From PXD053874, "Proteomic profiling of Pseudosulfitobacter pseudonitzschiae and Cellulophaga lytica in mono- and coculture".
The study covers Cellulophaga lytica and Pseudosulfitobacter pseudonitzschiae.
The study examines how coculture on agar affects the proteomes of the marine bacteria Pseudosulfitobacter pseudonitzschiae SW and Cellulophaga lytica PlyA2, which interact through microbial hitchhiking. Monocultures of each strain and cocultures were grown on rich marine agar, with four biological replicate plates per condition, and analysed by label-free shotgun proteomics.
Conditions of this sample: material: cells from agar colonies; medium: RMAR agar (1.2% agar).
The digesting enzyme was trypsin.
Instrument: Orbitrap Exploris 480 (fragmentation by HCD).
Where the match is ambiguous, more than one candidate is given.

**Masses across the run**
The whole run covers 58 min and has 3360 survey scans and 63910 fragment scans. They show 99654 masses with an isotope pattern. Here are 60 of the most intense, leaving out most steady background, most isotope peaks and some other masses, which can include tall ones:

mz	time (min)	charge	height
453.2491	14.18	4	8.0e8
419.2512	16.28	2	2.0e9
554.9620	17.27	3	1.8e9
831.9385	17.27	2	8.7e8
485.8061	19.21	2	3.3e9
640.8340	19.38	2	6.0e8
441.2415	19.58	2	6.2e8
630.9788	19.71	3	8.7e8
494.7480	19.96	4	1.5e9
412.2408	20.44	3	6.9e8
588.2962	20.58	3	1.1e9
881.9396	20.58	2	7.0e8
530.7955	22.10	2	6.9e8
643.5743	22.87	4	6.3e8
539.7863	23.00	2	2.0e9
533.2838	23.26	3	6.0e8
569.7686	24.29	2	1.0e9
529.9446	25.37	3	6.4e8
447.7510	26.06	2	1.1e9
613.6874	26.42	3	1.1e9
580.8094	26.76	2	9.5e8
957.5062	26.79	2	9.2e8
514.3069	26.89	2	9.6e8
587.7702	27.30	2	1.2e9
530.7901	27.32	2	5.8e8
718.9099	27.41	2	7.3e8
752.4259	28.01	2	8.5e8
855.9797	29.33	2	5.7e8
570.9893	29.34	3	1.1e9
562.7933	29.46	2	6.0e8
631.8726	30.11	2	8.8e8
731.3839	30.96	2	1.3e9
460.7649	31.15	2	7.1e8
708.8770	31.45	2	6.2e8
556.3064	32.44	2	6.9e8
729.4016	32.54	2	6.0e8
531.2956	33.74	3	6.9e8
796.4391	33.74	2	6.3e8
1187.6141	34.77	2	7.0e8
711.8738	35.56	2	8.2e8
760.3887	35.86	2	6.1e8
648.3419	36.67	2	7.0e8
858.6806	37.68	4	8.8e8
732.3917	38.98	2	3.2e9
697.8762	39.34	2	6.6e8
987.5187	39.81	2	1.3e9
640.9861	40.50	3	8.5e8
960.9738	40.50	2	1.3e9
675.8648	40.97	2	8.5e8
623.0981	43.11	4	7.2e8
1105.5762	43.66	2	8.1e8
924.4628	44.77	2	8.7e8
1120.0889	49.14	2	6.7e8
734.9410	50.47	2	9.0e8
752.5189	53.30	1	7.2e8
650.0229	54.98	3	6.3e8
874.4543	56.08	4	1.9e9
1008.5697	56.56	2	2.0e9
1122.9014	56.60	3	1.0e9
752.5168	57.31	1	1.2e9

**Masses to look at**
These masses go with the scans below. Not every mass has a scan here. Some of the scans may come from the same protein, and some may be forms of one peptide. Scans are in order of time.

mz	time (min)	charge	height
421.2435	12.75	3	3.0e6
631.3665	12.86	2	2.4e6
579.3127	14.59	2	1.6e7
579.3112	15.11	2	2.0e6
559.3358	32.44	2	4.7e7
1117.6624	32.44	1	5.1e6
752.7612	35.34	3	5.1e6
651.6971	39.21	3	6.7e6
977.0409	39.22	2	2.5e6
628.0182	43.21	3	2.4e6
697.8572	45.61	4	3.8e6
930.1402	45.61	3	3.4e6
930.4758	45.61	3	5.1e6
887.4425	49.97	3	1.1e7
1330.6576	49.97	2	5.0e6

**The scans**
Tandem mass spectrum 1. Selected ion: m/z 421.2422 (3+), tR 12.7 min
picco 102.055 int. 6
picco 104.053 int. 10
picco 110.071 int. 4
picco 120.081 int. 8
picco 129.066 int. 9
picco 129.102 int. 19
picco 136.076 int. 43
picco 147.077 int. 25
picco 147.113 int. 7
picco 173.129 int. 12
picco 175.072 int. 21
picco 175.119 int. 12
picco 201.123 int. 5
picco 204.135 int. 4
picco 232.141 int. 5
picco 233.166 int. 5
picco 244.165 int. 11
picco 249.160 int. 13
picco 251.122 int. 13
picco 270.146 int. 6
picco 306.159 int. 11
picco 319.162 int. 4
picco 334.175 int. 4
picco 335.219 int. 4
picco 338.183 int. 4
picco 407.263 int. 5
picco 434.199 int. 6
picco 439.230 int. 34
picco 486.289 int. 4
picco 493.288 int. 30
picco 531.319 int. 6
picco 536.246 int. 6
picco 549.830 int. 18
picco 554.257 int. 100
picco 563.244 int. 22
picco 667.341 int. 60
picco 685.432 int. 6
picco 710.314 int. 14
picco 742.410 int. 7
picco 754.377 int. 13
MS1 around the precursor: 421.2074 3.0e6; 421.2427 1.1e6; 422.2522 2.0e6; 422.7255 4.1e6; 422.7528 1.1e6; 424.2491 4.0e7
Annotated peaks:
147.113 → y1 +K
244.165 → y2 +P
486.289 → y4 +EL
685.432 → y6 +AK
407.263 → y7 2+ +K
493.288 → y9 2+ +GD
549.830 → y10 2+ +L
334.175 → b3 +YLG
129.102 → y1-H2O
249.160 → a2
102.055 → Imm-E
136.076 → Imm-Y
Rank 1: YLGDKAKELPK, probability 90%
Protein: FIST C domain-containing protein (Celly_1238, F0RGN7)
Probably co-isolated: SSIDTYR/2 at m/z 421.21, with b2 175.072, y1 175.119, y2 338.183, y3 439.230, y4 554.257, y5 667.341, y6 754.377

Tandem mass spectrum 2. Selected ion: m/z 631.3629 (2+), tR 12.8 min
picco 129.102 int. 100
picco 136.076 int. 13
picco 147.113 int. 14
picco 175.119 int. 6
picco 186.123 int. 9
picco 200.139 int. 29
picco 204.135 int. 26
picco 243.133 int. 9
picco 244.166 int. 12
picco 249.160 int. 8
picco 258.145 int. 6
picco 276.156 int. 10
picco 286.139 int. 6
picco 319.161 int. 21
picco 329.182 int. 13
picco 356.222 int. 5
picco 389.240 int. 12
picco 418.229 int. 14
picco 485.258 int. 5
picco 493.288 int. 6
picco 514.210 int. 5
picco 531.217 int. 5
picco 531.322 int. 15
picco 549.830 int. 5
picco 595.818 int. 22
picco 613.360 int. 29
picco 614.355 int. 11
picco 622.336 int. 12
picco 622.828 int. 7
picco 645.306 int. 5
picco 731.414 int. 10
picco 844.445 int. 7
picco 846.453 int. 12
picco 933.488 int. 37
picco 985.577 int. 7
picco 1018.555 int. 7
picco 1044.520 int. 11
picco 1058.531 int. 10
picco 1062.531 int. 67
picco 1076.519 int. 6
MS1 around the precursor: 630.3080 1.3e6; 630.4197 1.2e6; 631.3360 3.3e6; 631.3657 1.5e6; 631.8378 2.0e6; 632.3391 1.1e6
The same neutral mass as scan 1, in a different charge state and at about the same time. Shared peaks include that scan's y1, y2, y9 2+ and y10 2+.
Annotated peaks:
147.113 → y1 +K
244.166 → y2 +P
985.577 → y9
493.288 → y9 2+
549.830 → y10 2+ +L
1018.555 → b9
129.102 → y1-H2O
249.160 → a2
136.076 → Imm-Y
Rank 1: YLGDKAKELPK, probability 90%
Protein: FIST C domain-containing protein (Celly_1238, F0RGN7)
Probably co-isolated: AKESDTVLVDGK/2 at m/z 631.34, with b2 200.139, y2 204.135, y3 319.161, b3 329.182, y4 418.229, b8 844.445, y8 846.453, y9 933.488, b10 1058.531, y10 1062.531

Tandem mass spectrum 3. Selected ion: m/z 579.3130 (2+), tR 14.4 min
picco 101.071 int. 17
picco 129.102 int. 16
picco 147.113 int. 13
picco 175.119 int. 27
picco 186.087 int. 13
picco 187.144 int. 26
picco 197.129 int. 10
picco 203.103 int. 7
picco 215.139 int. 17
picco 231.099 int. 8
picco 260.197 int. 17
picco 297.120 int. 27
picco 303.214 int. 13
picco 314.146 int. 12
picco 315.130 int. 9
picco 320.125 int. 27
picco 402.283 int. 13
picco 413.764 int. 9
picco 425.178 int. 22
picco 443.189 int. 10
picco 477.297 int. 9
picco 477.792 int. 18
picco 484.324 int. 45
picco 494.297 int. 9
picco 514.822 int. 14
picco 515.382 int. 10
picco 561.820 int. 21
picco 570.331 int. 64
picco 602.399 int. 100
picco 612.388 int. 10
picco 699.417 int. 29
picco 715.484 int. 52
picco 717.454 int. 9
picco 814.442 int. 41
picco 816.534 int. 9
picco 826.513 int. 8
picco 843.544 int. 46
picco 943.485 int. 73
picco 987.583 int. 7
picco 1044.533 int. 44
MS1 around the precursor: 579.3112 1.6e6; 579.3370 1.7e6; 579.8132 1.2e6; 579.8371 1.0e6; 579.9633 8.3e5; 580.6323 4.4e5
Annotated peaks:
175.119 → y1 +R
484.324 → y4 +PIV
612.388 → y5 +Q
699.417 → y6 +S
814.442 → y7 +D
943.485 → y8 +E
1044.533 → y9 +T
215.139 → b2 +IT
197.129 → b2-H2O
187.144 → a2
101.071 → Imm-Q
Rank 1: ITEDSQPIVR, probability 99%
Protein: FIST C domain-containing protein (Celly_1238, F0RGN7)
Probably co-isolated: EGQQISLVKR/2 at m/z 579.34, with y2 303.214, b3 315.130, y3 402.283, b4 443.189, y5 602.399, y6 715.484, y7 843.544

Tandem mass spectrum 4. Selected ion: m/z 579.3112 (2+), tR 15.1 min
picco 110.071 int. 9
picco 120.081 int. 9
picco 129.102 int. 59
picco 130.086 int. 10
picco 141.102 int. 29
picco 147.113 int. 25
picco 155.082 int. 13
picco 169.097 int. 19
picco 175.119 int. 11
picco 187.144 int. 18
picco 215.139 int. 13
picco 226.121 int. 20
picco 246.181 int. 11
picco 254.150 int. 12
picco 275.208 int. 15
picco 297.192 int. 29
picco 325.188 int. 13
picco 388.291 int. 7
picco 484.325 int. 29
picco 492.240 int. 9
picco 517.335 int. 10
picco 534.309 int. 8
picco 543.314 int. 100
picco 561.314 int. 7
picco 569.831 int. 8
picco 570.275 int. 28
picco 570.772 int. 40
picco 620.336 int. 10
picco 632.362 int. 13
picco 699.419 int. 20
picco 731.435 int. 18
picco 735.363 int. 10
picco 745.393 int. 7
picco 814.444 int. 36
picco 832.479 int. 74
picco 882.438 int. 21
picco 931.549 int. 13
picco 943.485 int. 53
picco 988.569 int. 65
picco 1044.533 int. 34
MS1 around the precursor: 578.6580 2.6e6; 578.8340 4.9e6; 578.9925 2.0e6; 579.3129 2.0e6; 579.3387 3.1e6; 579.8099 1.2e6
Same precursor as scan 3. Recurring here: scan 3's b2, y1, y4, y6, y7, y8 and y9.
Annotated peaks:
175.119 → y1 +R
484.325 → y4 +PIV
699.419 → y6 +SQ
814.444 → y7 +D
943.485 → y8 +E
1044.533 → y9 +T
215.139 → b2 +IT
187.144 → a2
Rank 1: ITEDSQPIVR, probability 99%
Protein: FIST C domain-containing protein (Celly_1238, F0RGN7)
Probably co-isolated: APGVTVDEIKK/2 at m/z 578.83, with y1 147.113, b2 169.097, b3 226.121, y2 275.208, b4 325.188, y3 388.291, y4 517.335, y5 632.362, y6 731.435, y7 832.479, y8 931.549, y9 988.569

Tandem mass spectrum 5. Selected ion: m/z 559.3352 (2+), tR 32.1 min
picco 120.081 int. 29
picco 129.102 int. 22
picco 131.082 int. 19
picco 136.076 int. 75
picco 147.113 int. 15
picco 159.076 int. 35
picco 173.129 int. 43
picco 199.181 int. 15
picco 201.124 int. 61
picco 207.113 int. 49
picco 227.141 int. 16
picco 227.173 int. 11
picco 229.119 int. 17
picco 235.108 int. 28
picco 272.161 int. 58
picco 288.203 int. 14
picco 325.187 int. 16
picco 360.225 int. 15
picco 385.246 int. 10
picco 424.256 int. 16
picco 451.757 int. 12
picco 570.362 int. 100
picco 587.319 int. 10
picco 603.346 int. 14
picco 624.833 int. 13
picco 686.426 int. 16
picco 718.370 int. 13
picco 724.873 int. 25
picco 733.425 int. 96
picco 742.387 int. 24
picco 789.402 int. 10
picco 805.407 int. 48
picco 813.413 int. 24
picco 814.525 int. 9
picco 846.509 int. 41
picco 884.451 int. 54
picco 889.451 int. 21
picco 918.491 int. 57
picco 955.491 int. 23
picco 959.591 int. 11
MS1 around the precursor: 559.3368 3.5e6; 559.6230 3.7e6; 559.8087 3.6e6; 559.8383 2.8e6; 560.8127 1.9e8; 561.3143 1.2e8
Annotated peaks:
147.113 → y1 +K
360.225 → y3 +NV
570.362 → y5 +PL
733.425 → y6 +Y
846.509 → y7 +L
959.591 → y8 +L
159.076 → b2 +SA
272.161 → b3 +L
385.246 → b4 +L
129.102 → y1-H2O
131.082 → a2
325.187 → internal PLN
424.256 → internal PLNV
136.076 → Imm-Y
Rank 1: SALLYPLNVK, probability 99%
Protein: FIST C domain-containing protein (Celly_1238, F0RGN7)
Probably co-isolated: TVISDLSDLR/2 at m/z 559.81, with b2 201.124, y2 288.203, y5 603.346, y6 718.370, y7 805.407, y8 918.491

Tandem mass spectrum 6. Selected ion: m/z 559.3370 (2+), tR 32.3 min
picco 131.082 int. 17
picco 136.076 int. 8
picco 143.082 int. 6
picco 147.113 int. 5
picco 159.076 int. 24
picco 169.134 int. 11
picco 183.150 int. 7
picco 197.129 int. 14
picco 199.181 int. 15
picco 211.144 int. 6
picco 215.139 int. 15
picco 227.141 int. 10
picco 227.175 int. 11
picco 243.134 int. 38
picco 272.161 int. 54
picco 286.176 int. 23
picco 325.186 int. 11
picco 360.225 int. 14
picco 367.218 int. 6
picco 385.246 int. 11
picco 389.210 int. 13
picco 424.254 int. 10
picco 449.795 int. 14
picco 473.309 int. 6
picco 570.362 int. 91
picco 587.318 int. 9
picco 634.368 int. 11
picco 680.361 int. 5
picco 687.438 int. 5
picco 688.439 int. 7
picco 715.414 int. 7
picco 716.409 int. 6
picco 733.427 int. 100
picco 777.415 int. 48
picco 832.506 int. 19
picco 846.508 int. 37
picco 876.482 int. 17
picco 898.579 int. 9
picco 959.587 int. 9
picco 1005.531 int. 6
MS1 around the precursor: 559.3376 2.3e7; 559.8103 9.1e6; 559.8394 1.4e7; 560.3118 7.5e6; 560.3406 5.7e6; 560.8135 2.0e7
The same precursor as scan 5 and at about the same time. Shared peaks include scan 5's b3, b4, y1, y3, y5, y6, y7 and y8.
Annotated peaks:
147.113 → y1 +K
360.225 → y3 +NV
473.309 → y4 +L
570.362 → y5 +P
733.427 → y6 +Y
367.218 → y6 2+
846.508 → y7 +L
959.587 → y8 +L
159.076 → b2 +SA
272.161 → b3 +L
385.246 → b4 +L
131.082 → a2
183.150 → internal PL-CO
199.181 → internal LL-CO
211.144 → internal PL
227.175 → internal LL
325.186 → internal PLN
424.254 → internal PLNV
136.076 → Imm-Y
Rank 1: SALLYPLNVK, probability 99%
Protein: FIST C domain-containing protein (Celly_1238, F0RGN7)

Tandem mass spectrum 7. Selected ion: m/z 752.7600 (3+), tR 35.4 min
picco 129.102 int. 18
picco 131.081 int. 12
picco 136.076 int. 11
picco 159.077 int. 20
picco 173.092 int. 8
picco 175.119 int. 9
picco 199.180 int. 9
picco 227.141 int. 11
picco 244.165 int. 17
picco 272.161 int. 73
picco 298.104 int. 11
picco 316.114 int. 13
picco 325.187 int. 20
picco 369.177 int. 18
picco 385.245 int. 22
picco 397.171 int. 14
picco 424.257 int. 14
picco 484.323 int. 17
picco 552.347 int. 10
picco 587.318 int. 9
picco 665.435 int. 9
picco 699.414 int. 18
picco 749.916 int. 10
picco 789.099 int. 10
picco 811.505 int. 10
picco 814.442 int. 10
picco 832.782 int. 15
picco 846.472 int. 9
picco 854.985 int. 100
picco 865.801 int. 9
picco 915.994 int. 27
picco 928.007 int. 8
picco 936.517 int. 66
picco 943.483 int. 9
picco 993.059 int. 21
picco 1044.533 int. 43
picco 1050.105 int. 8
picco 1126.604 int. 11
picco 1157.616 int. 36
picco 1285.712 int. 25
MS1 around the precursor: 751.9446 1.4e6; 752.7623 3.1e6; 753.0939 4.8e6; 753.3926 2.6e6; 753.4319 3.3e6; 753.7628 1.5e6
Against scan 3, this peptide measures about 1098.65 Da heavier. The peaks in common include scan 3's y1, y4, y6, y7, y8 and y9.
Annotated peaks:
175.119 → y1 +R
484.323 → y4 +PIV
699.414 → y6 +SQ
814.442 → y7 +D
943.483 → y8 +E
1044.533 → y9 +T
1157.616 → y10 +I
1285.712 → y11 +K
749.916 → y13 2+ +NV
854.985 → y15 2+ +PL
936.517 → y16 2+ +Y
993.059 → y17 2+ +L
159.077 → b2 +SA
272.161 → b3 +L
385.245 → b4 +L
846.472 → y15-NH3 2+
928.007 → y16-NH3 2+
131.081 → a2
244.165 → a3
325.187 → internal PLN
424.257 → internal PLNV
552.347 → internal PLNVK
665.435 → internal PLNVKI
136.076 → Imm-Y
Rank 1: SALLYPLNVKITEDSQPIVR, probability 99%
Protein: FIST C domain-containing protein (Celly_1238, F0RGN7)

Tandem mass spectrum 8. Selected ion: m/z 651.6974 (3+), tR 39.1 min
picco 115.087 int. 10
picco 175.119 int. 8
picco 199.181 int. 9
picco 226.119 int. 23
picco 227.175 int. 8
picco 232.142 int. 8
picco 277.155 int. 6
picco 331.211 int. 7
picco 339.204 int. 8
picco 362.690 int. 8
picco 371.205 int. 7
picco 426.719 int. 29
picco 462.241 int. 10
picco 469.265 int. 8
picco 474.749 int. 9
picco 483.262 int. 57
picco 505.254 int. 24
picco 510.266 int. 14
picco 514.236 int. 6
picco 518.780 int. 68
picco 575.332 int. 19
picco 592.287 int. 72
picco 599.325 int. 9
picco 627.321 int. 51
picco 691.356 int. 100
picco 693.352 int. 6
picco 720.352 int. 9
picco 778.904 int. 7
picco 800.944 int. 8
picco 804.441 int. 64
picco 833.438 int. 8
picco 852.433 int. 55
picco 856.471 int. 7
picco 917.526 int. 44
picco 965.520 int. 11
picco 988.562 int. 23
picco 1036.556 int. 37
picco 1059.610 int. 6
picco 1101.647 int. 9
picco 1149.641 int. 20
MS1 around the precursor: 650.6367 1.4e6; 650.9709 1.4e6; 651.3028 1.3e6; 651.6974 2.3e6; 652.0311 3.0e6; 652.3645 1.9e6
Annotated peaks:
175.119 → y1 +R
232.142 → y2 +G
331.211 → y3 +V
505.254 → y4 +C[+71.0371]
592.287 → y5 +S
691.356 → y6 +V
804.441 → y7 +L
917.526 → y8 +L
988.562 → y9 +A
1101.647 → y10 +L
514.236 → b4
627.321 → b5 +L
362.690 → b6 2+ +P
852.433 → b7 +Q
426.719 → b7 2+
965.520 → b8 +L
483.262 → b8 2+
1036.556 → b9 +A
518.780 → b9 2+
1149.641 → b10 +L
474.749 → b8-NH3 2+
510.266 → b9-NH3 2+
599.325 → a5
199.181 → internal LL-CO
226.119 → internal PQ
227.175 → internal LL
339.204 → internal LPQ
Rank 1: NRENLPQLALLVSC[+71.0371]VGR, probability 90%
Protein: FIST C domain-containing protein (Celly_1238, F0RGN7)

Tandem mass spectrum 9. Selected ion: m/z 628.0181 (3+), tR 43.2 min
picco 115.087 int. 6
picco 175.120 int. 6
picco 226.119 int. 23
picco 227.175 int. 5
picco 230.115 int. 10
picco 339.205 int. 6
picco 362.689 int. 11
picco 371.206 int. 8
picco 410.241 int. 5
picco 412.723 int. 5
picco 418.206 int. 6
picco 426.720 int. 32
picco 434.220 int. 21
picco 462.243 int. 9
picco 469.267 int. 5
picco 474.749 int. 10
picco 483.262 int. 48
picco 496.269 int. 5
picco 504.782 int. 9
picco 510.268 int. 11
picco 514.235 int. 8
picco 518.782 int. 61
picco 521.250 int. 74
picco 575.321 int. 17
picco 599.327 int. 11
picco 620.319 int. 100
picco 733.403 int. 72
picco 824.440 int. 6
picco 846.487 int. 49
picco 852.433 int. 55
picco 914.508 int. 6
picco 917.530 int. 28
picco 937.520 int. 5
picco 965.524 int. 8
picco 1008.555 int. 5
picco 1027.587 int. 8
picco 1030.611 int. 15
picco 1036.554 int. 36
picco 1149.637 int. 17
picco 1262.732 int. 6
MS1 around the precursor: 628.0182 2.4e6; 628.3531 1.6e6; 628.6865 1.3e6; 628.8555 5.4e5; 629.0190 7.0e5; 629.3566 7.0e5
Against scan 8, this peptide measures about 71.04 Da lighter. Recurring here: scan 8's b7, b7 2+, b8, b8 2+, b9, b9 2+, b10 and y1. Shifted by that mass: scan 8's y4 to 434.220, y5 to 521.250, y6 to 620.319, y7 to 733.403, y8 to 846.487.
Annotated peaks:
175.120 → y1 +R
434.220 → y4 +CVG
521.250 → y5 +S
620.319 → y6 +V
733.403 → y7 +L
846.487 → y8 +L
917.530 → y9 +A
1030.611 → y10 +L
514.235 → b4
362.689 → b6 2+ +LP
852.433 → b7 +Q
426.720 → b7 2+
965.524 → b8 +L
483.262 → b8 2+
1036.554 → b9 +A
518.782 → b9 2+
1149.637 → b10 +L
575.321 → b10 2+
1262.732 → b11 +L
418.206 → b7-NH3 2+
474.749 → b8-NH3 2+
510.268 → b9-NH3 2+
824.440 → a7
937.520 → a8
1008.555 → a9
226.119 → internal PQ
227.175 → internal LL
339.205 → internal LPQ
410.241 → internal PQLA
Rank 1: NRENLPQLALLVSCVGR, probability 90%
Protein: FIST C domain-containing protein (Celly_1238, F0RGN7)

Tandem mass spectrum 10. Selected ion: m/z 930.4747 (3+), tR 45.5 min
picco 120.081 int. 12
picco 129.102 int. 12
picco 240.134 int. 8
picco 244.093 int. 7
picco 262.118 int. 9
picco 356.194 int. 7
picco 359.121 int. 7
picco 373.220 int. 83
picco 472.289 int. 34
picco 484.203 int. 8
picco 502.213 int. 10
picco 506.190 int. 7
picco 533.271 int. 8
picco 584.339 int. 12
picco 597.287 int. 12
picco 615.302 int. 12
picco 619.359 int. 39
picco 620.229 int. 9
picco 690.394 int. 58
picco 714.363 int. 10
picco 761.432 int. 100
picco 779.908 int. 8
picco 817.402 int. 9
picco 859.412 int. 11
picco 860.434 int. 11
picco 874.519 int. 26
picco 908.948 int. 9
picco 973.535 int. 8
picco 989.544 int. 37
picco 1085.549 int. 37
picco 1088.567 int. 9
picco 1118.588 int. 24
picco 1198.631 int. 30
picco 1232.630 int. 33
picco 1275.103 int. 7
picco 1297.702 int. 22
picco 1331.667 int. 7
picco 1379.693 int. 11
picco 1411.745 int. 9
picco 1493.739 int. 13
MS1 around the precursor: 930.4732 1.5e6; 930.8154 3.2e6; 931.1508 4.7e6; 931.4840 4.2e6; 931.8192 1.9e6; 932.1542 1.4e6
Annotated peaks: nothing assigned
Rank 1: no peptide assigned

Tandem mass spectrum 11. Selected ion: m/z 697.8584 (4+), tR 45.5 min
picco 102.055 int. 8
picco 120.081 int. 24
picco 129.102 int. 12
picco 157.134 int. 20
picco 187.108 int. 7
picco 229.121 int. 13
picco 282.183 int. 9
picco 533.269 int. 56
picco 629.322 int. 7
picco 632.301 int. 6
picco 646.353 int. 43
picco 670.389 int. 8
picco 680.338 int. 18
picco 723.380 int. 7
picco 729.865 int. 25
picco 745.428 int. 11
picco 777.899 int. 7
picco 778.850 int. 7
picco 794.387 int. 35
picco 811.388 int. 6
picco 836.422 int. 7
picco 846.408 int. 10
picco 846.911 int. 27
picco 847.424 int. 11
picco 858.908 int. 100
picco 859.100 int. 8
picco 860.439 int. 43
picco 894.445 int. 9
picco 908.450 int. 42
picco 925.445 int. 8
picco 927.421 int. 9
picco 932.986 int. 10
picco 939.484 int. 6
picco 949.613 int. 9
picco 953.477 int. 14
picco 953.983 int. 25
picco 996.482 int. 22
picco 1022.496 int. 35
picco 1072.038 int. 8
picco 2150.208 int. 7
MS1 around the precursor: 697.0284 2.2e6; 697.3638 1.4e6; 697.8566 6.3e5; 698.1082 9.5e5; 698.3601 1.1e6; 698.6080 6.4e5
Annotated peaks:
533.269 → y5
646.353 → y6 +I
745.428 → y7 +V
860.439 → y8 +D
680.338 → b11 2+
729.865 → b12 2+ +V
794.387 → b13 2+ +E
858.908 → b14 2+ +E
908.450 → b15 2+ +V
1022.496 → b17 2+ +LD
1072.038 → b18 2+ +V
129.102 → y1-H2O
629.322 → y6-NH3
229.121 → internal EV
102.055 → Imm-E
Rank 1: KLVMDQRTEEEVEEVLDVIGNQSK, probability 90%
Protein: FIST C domain-containing protein (Celly_1238, F0RGN7)

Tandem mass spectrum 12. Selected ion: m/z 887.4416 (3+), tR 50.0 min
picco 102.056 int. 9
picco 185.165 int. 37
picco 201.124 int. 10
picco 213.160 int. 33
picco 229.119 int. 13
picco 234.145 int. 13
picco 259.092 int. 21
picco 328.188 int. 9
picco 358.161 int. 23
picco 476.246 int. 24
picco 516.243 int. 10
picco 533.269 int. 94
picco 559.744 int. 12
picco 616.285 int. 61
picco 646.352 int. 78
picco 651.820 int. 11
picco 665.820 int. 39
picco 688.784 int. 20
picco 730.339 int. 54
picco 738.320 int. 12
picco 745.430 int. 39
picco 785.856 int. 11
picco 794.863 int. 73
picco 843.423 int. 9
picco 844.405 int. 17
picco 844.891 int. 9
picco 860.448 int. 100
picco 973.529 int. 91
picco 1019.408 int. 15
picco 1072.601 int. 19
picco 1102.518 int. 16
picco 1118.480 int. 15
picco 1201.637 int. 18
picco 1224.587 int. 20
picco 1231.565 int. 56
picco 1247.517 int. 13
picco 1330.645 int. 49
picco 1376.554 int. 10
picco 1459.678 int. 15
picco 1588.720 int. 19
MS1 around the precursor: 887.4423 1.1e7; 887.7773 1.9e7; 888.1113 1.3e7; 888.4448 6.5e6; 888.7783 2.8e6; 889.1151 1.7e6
Compared with scan 11, this peptide measures about 128.10 Da lighter. The peaks in common include scan 11's y5, y6 and y8. Shifted by that mass, divided by the ion's charge: that scan's b11 2+ to 616.285 (b10 2+ here), b12 2+ to 665.820 (b11 2+ here), b13 2+ to 730.339 (b12 2+ here), b14 2+ to 794.863 (b13 2+ here), b15 2+ to 844.405 (b14 2+ here).
Annotated peaks:
234.145 → y2 +SK
476.246 → y4 +NQ
533.269 → y5 +G
646.352 → y6 +I
860.448 → y8 +DV
973.529 → y9 +L
1072.601 → y10 +V
1201.637 → y11 +E
1224.587 → y21 2+
213.160 → b2 +LV
1102.518 → b9
1231.565 → b10 +E
616.285 → b10 2+
665.820 → b11 2+ +V
1459.678 → b12 +E
730.339 → b12 2+
1588.720 → b13 +E
794.863 → b13 2+
844.405 → b14 2+ +V
516.243 → y5-NH3
843.423 → y8-NH3
785.856 → b13-H2O 2+
185.165 → a2
201.124 → internal EV-CO
229.119 → internal EV
259.092 → internal EE
328.188 → internal VLD
358.161 → internal EEV
102.056 → Imm-E
Rank 1: LVMDQRTEEEVEEVLDVIGNQSK, probability 99%
Protein: FIST C domain-containing protein (Celly_1238, F0RGN7)

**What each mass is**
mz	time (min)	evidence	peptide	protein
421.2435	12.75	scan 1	YLGDKAKELPK	FIST C domain-containing protein (F0RGN7)
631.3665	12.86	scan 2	YLGDKAKELPK	FIST C domain-containing protein (F0RGN7)
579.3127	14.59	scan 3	ITEDSQPIVR	FIST C domain-containing protein (F0RGN7)
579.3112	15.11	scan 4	ITEDSQPIVR	FIST C domain-containing protein (F0RGN7)
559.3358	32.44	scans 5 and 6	SALLYPLNVK	FIST C domain-containing protein (F0RGN7)
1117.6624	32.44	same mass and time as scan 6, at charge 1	SALLYPLNVK	FIST C domain-containing protein (F0RGN7)
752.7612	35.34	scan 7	SALLYPLNVKITEDSQPIVR	FIST C domain-containing protein (F0RGN7)
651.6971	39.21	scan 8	NRENLPQLALLVSC[+71.0371]VGR	FIST C domain-containing protein (F0RGN7)
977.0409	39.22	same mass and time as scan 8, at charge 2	NRENLPQLALLVSC[+71.0371]VGR	FIST C domain-containing protein (F0RGN7)
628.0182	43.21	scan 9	NRENLPQLALLVSCVGR	FIST C domain-containing protein (F0RGN7)
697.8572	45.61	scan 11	KLVMDQRTEEEVEEVLDVIGNQSK	FIST C domain-containing protein (F0RGN7)
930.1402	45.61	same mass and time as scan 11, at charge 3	KLVMDQRTEEEVEEVLDVIGNQSK	FIST C domain-containing protein (F0RGN7)
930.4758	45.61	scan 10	no label	-
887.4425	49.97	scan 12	LVMDQRTEEEVEEVLDVIGNQSK	FIST C domain-containing protein (F0RGN7)
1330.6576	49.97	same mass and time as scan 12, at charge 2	LVMDQRTEEEVEEVLDVIGNQSK	FIST C domain-containing protein (F0RGN7)

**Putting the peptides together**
- Scans 1, 2, 3, 4, 5, 6, 7, 8, 9, 11 and 12: 7 peptides of FIST C domain-containing protein (Celly_1238, F0RGN7). These scans cover residues 226-256 and 304-344 of its 377 residues.